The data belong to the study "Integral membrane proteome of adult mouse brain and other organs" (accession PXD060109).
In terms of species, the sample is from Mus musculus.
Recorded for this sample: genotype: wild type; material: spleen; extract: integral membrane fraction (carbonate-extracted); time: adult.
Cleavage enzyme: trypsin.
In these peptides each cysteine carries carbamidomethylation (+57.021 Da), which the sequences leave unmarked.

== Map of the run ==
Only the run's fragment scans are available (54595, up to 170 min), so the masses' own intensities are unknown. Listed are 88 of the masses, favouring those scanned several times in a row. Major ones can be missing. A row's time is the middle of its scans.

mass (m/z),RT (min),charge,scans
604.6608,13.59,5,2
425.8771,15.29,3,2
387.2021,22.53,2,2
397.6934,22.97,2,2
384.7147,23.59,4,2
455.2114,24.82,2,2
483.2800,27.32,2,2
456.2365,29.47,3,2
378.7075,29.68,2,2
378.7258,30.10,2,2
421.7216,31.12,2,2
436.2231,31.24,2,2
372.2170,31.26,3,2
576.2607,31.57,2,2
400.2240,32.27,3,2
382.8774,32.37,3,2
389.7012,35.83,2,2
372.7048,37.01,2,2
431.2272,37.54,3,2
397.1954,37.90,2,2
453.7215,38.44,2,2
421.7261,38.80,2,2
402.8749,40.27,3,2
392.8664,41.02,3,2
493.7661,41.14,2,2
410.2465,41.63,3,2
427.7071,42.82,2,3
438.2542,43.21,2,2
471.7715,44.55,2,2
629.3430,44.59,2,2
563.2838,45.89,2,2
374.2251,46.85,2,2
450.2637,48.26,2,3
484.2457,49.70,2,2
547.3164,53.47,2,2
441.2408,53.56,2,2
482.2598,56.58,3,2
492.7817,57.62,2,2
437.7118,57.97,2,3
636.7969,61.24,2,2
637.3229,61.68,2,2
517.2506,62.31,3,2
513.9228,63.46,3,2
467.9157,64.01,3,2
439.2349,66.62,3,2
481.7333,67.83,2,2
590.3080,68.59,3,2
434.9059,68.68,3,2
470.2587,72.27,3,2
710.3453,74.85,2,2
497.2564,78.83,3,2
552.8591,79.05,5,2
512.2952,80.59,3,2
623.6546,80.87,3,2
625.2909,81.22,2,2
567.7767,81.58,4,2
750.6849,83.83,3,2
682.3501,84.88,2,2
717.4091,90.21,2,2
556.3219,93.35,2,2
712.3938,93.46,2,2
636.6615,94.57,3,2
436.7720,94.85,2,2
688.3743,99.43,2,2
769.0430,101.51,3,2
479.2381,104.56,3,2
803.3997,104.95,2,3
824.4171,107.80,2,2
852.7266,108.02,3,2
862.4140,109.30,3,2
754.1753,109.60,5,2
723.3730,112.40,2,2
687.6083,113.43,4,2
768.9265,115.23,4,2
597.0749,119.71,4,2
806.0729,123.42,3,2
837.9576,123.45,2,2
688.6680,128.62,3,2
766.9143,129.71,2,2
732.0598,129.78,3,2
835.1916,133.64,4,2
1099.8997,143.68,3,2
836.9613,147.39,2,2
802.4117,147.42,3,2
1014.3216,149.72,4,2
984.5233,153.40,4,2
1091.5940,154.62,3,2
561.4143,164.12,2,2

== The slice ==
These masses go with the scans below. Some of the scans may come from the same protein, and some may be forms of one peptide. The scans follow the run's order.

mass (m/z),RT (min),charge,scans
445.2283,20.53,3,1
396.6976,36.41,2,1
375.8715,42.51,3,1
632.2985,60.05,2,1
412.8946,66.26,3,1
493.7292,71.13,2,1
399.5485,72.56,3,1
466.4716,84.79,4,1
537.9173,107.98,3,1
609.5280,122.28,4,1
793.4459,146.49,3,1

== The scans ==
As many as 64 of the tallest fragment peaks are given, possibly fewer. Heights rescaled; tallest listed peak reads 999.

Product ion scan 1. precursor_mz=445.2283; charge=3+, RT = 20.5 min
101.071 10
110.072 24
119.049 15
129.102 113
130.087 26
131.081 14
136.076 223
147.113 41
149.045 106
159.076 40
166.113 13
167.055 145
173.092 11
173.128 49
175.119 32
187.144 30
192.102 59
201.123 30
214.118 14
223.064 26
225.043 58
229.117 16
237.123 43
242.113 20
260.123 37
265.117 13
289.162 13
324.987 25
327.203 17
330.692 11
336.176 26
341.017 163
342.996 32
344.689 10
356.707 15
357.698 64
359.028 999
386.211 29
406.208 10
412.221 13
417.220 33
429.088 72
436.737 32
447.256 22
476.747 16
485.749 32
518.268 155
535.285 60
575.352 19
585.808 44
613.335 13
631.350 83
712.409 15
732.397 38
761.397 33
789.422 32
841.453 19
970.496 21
Likeliest peptide: YTVEEHKATQK
Est. probability: 99%
Protein: GTPase IMAP family member 4 (Gimap4, Q99JY3)
Ion assignments: 101.071 (imm. Q), 110.072 (imm. H), 129.102 (y1-H2O), 130.087 (y1-NH3), 136.076 (imm. Y), 147.113 (y1), 237.123 (a2), 265.117 (b2), 356.707 (y6 2+), 412.221 (y7-H2O 2+), 447.256 (y4), 476.747 (y8-H2O 2+), 485.749 (y8 2+), 535.285 (y9 2+), 575.352 (y5), 585.808 (y10 2+), 712.409 (y6), 841.453 (y7), 970.496 (y8)
Probably co-isolated: TGTLTQNR, charge 2, m/z 445.74; its peaks: 159.076 (b2), 175.119 (y1), 260.123 (b3), 289.162 (y2), 417.220 (y3), 518.268 (y4), 631.350 (y5), 732.397 (y6), 789.422 (y7)

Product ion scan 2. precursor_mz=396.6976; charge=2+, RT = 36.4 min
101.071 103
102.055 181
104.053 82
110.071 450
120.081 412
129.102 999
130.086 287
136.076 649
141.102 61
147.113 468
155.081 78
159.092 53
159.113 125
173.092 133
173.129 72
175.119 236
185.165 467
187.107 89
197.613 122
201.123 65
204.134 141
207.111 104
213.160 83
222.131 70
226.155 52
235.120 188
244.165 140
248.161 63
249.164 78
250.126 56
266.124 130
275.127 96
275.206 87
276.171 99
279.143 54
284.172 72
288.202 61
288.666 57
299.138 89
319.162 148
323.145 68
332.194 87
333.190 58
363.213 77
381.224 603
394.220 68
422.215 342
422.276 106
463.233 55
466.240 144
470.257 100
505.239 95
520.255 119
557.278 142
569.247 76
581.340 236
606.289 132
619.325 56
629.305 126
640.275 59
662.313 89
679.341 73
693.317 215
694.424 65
Likeliest peptide: VSTWDGK
Est. probability: 99%
Protein: GTPase IMAP family member 4 (Gimap4, Q99JY3)
Ion assignments: 129.102 (y1-H2O), 130.086 (y1-NH3), 147.113 (y1), 159.092 (imm. W), 159.113 (a2), 187.107 (b2), 204.134 (y2), 319.162 (y3), 505.239 (y4), 606.289 (y5), 693.317 (y6)

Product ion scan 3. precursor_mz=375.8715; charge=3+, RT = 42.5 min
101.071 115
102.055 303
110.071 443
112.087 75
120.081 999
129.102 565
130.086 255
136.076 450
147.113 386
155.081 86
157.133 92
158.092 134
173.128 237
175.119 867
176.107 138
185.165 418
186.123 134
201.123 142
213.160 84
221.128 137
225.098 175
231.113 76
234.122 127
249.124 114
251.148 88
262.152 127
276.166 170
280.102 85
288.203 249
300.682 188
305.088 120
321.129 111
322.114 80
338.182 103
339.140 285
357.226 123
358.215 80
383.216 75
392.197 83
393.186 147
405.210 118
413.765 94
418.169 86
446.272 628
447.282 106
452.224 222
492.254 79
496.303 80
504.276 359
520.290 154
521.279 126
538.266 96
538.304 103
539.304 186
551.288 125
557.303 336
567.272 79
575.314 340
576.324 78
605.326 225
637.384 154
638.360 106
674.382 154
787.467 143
Likeliest peptide: NSHIVEASIR
Est. probability: 99%
Protein: G protein-activated inward rectifier potassium channel 4 (Kcnj5, P48545) (or a close relative)
Ion assignments: 102.055 (imm. E), 110.071 (imm. H), 112.087 (imm. R-NH3), 158.092 (y1-NH3), 175.119 (y1), 288.203 (y2), 321.129 (b3-H2O), 322.114 (b3-NH3), 338.182 (int SHI), 339.140 (b3), 357.226 (y3-H2O), 446.272 (y4), 452.224 (b4), 551.288 (b5), 557.303 (y5-H2O), 575.314 (y5), 674.382 (y6), 787.467 (y7)

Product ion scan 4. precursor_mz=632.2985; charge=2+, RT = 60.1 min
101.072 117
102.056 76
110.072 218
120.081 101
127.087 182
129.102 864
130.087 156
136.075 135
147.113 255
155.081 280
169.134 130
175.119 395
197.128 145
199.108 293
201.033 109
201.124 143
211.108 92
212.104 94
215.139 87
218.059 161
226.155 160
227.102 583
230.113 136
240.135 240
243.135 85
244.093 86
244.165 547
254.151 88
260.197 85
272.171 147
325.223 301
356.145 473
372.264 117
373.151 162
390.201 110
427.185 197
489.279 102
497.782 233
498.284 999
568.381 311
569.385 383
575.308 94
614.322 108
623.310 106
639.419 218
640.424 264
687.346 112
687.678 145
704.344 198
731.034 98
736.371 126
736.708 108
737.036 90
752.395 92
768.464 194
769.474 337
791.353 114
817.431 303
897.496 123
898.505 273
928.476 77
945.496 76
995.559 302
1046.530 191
Likeliest peptide: GCTQLEDEALK
Est. probability: 90%
Protein: F-box/LRR-repeat protein 20 (Fbxl20, Q9CZV8) (or a close relative)
Ion assignments: 101.072 (imm. Q), 102.056 (imm. E), 129.102 (y1-H2O), 130.087 (y1-NH3), 147.113 (y1), 218.059 (b2), 260.197 (y2), 575.308 (y5), 704.344 (y6), 817.431 (y7), 928.476 (y8-NH3), 945.496 (y8), 1046.530 (y9)

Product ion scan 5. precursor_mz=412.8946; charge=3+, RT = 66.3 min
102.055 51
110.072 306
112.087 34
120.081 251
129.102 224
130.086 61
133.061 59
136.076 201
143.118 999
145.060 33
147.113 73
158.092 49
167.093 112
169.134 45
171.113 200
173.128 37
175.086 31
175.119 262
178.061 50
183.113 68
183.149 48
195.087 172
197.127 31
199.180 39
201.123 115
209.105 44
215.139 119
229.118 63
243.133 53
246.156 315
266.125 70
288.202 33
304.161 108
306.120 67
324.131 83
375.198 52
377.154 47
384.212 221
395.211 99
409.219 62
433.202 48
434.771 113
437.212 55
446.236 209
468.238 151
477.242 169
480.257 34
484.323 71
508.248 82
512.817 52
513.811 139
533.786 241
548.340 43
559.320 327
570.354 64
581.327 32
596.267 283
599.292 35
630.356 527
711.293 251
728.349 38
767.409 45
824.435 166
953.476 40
Likeliest peptide: GLLEGHALAEAR
Est. probability: 99%
Protein: Cytochrome P450 1B1 (Cyp1b1, Q64429)
Ion assignments: 102.055 (imm. E), 110.072 (imm. H), 112.087 (imm. R-NH3), 143.118 (a2), 158.092 (y1-NH3), 167.093 (int GH-CO), 171.113 (b2), 175.119 (y1), 195.087 (int GH), 209.105 (int HA), 215.139 (int LE-CO), 243.133 (int LE), 246.156 (y2), 266.125 (int GHA), 304.161 (b6 2+), 306.120 (int EGH-H2O), 324.131 (int EGH), 375.198 (y3), 384.212 (y7 2+), 437.212 (int LEGH), 446.236 (y4), 468.238 (y9-H2O 2+), 477.242 (y9 2+), 533.786 (y10 2+), 559.320 (y5), 581.327 (y11-H2O 2+), 630.356 (y6), 767.409 (y7), 824.435 (y8), 953.476 (y9)

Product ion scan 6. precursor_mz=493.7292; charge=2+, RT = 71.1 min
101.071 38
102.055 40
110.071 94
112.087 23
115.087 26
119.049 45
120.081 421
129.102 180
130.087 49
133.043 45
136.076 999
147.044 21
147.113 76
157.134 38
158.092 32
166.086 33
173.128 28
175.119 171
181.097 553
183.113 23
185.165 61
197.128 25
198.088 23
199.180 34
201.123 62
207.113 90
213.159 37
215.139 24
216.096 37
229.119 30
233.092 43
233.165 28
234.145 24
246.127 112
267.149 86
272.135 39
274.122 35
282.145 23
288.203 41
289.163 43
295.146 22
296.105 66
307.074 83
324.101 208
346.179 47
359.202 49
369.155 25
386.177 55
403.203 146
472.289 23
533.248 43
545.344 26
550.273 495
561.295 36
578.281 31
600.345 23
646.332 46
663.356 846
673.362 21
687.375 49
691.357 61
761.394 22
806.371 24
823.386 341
Likeliest peptide: YCLFNNR
Est. probability: 99%
Protein: GTPase IMAP family member 4 (Gimap4, Q99JY3)
Ion assignments: 112.087 (imm. R-NH3), 120.081 (imm. F), 133.043 (imm. C(cam)), 136.076 (imm. Y), 158.092 (y1-NH3), 175.119 (y1), 246.127 (int CL-CO), 272.135 (y2-NH3), 274.122 (int CL), 289.163 (y2), 296.105 (a2), 324.101 (b2), 386.177 (y3-NH3), 403.203 (y3), 533.248 (y4-NH3), 550.273 (y4), 646.332 (y5-NH3), 663.356 (y5), 823.386 (y6)

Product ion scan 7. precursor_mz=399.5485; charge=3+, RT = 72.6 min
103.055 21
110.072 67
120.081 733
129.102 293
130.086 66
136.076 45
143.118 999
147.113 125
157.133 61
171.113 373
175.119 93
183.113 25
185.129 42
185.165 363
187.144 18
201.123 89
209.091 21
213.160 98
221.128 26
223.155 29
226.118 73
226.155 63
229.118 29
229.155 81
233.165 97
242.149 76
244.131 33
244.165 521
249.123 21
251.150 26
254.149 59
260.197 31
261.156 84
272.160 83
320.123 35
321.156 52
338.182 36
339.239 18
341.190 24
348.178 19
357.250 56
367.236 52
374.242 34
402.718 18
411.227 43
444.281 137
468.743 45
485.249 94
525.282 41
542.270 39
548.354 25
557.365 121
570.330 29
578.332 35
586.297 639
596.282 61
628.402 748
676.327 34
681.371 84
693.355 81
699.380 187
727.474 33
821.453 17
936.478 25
Likeliest peptide: FLDKDGFINK
Est. probability: 99%
Protein: Cytochrome P450 1B1 (Cyp1b1, Q64429)
Ion assignments: 120.081 (imm. F), 129.102 (y1-H2O), 130.086 (y1-NH3), 147.113 (y1), 233.165 (a2), 244.131 (y2-NH3), 261.156 (b2), 320.123 (int DGF), 374.242 (y3), 402.718 (y7-NH3 2+), 411.227 (y7 2+), 468.743 (b8 2+), 525.282 (y9 2+), 578.332 (y5), 676.327 (b6), 693.355 (y6), 821.453 (y7), 936.478 (b8)

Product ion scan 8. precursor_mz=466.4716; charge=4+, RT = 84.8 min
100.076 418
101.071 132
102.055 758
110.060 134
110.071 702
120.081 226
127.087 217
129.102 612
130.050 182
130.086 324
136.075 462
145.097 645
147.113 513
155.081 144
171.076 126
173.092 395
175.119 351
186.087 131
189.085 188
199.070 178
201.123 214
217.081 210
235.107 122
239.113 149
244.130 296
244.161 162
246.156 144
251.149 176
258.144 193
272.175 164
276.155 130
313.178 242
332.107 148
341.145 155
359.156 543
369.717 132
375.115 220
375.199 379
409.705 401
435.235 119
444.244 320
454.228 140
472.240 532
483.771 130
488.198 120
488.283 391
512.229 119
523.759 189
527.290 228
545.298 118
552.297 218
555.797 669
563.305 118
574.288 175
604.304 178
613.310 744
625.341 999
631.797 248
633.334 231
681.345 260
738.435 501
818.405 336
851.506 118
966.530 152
Likeliest peptide: KDDLEDTDIHEYLEK
Est. probability: 99%
Protein: GTPase IMAP family member 4 (Gimap4, Q99JY3)
Ion assignments: 102.055 (imm. E), 110.071 (imm. H), 129.102 (y1-H2O), 130.086 (y1-NH3), 136.075 (imm. Y), 147.113 (y1), 171.076 (b3-H2O 2+), 244.130 (b2), 258.144 (y2-H2O), 276.155 (y2), 332.107 (int DTD), 341.145 (b3-H2O), 359.156 (b3), 409.705 (y6 2+), 444.244 (a4), 454.228 (b4-H2O), 472.240 (b4), 523.759 (y8 2+), 552.297 (y4), 574.288 (y9 2+), 631.797 (y10 2+), 681.345 (y5), 818.405 (y6)
Probably co-isolated: ATDGSDLLHIAER, charge 3, m/z 466.57; its peaks: 173.092 (b2), 175.119 (y1), 375.199 (y3), 488.283 (y4), 625.341 (y5), 851.506 (y7), 966.530 (y8)

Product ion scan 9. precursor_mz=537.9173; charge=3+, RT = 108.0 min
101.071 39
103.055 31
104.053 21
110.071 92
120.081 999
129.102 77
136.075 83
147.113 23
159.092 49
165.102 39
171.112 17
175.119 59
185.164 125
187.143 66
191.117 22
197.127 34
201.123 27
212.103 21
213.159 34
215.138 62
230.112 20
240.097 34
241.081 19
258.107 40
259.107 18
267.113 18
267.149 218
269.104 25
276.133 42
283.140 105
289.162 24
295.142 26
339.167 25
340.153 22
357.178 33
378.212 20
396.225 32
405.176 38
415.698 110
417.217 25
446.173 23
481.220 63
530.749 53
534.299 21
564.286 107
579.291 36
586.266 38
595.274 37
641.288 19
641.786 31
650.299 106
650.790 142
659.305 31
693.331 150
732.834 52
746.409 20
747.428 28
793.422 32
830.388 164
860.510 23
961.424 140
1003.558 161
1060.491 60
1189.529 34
Likeliest peptide: FFQEVMHEFQNR
Est. probability: 99%
Protein: GTPase IMAP family member 4 (Gimap4, Q99JY3)
Ion assignments: 101.071 (imm. Q), 104.053 (imm. M), 110.071 (imm. H), 120.081 (imm. F), 175.119 (y1), 230.112 (int QE-CO), 240.097 (int QE-H2O), 258.107 (int QE), 267.149 (a2), 269.104 (int MH), 276.133 (int FQ), 289.162 (y2), 295.142 (b2), 339.167 (int QEV-H2O), 357.178 (int QEV), 405.176 (int FQE), 415.698 (y6 2+), 417.217 (y3), 481.220 (y7 2+), 530.749 (y8 2+), 564.286 (y4), 586.266 (y9-H2O 2+), 595.274 (y9 2+), 650.299 (y10-H2O 2+), 650.790 (y10-NH3 2+), 659.305 (y10 2+), 693.331 (y5), 732.834 (y11 2+), 830.388 (y6), 961.424 (y7), 1060.491 (y8), 1189.529 (y9)

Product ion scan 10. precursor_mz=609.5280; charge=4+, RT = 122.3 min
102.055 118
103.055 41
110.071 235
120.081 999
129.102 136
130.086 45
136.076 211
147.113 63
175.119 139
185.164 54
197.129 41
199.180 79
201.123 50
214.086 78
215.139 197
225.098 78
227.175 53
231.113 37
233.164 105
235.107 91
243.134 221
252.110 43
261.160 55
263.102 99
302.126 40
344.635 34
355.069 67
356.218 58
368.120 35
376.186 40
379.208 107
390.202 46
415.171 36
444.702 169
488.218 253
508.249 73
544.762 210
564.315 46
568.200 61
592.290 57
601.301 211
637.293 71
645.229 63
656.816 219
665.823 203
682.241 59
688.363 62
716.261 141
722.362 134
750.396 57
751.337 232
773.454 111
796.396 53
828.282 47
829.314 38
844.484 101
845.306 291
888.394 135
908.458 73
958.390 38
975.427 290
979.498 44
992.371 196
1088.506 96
Likeliest peptide: YNHDDAEFLELLSHNEEFGR
Est. probability: 99%
Protein: Cytochrome P450 1B1 (Cyp1b1, Q64429)
Ion assignments: 102.055 (imm. E), 110.071 (imm. H), 120.081 (imm. F), 136.076 (imm. Y), 175.119 (y1), 199.180 (int LL-CO), 201.123 (int LS), 215.139 (int LE-CO), 225.098 (int SH), 227.175 (int LL), 233.164 (int FL-CO), 243.134 (int LE), 252.110 (int NH), 261.160 (int FL), 356.218 (int LEL), 368.120 (int HDD), 379.208 (y3), 390.202 (int EFL), 415.171 (b3), 444.702 (y7 2+), 488.218 (y8 2+), 508.249 (y4), 544.762 (y9 2+), 592.290 (y10-H2O 2+), 601.301 (y10 2+), 637.293 (y5), 645.229 (b5), 656.816 (y11-H2O 2+), 665.823 (y11 2+), 716.261 (b6), 722.362 (y12 2+), 751.337 (y6), 828.282 (b7-NH3), 845.306 (b7), 888.394 (y7), 958.390 (y8-NH3), 975.427 (y8), 992.371 (b8), 1088.506 (y9)

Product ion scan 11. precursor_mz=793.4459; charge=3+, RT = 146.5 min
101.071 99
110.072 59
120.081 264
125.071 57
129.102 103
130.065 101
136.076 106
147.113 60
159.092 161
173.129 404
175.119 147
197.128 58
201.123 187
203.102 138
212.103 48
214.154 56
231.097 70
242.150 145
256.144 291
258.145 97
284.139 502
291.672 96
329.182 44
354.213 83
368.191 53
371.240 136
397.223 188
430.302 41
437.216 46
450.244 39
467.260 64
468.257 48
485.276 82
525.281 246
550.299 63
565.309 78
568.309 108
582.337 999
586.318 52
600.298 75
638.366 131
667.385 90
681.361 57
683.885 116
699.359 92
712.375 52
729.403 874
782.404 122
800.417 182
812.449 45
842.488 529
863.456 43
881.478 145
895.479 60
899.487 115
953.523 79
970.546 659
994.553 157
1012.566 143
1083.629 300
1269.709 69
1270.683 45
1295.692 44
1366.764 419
Likeliest peptide: TVGAGSLVDVLPWLQLFPNPVR
Est. probability: 99%
Protein: Cytochrome P450 1B1 (Cyp1b1, Q64429)
Ion assignments: 101.071 (imm. Q), 120.081 (imm. F), 159.092 (imm. W), 173.129 (a2), 175.119 (y1), 197.128 (int PV), 201.123 (b2), 212.103 (int PN), 214.154 (int LQ-CO), 242.150 (int LQ), 256.144 (int PW-CO), 258.145 (b3), 284.139 (int PW), 291.672 (y5 2+), 329.182 (b4), 354.213 (y3-NH3), 368.191 (b5-H2O), 371.240 (y3), 397.223 (int LPW), 468.257 (y4-NH3), 525.281 (int PWLQ), 565.309 (y5-NH3), 568.309 (b7-H2O), 582.337 (y5), 586.318 (b7), 638.366 (int PWLQL), 683.885 (y11 2+), 712.375 (y6-NH3), 729.403 (y6), 782.404 (b9-H2O), 800.417 (b9), 842.488 (y7), 881.478 (b10-H2O), 899.487 (b10), 953.523 (y8-NH3), 970.546 (y8), 994.553 (b11-H2O), 1012.566 (b11), 1083.629 (y9), 1269.709 (y10), 1295.692 (b13), 1366.764 (y11)

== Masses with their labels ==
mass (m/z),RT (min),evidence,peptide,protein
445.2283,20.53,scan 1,YTVEEHKATQK,Gimap4
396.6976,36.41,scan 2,VSTWDGK,Gimap4
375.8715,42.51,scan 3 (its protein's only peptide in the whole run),NSHIVEASIR,Kcnj5 (or a close relative) (rests on one peptide)
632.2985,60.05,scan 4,GCTQLEDEALK,Fbxl20 (or a close relative)
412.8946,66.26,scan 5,GLLEGHALAEAR,Cyp1b1
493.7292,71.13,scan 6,YCLFNNR,Gimap4
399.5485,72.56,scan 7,FLDKDGFINK,Cyp1b1
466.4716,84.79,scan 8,KDDLEDTDIHEYLEK,Gimap4
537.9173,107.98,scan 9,FFQEVMHEFQNR,Gimap4
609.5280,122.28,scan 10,YNHDDAEFLELLSHNEEFGR,Cyp1b1
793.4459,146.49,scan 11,TVGAGSLVDVLPWLQLFPNPVR,Cyp1b1

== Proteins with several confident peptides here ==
- Scans 1, 2, 6, 8 and 9: 5 peptides of GTPase IMAP family member 4 (Gimap4, Q99JY3). These scans cover residues 73-79, 126-136, 156-170 and 174-192 of its 328 residues.
- Scans 5, 7, 10 and 11: 4 peptides of Cytochrome P450 1B1 (Cyp1b1, Q64429). These scans cover residues 164-175, 214-255 and 445-454 of its 543 residues.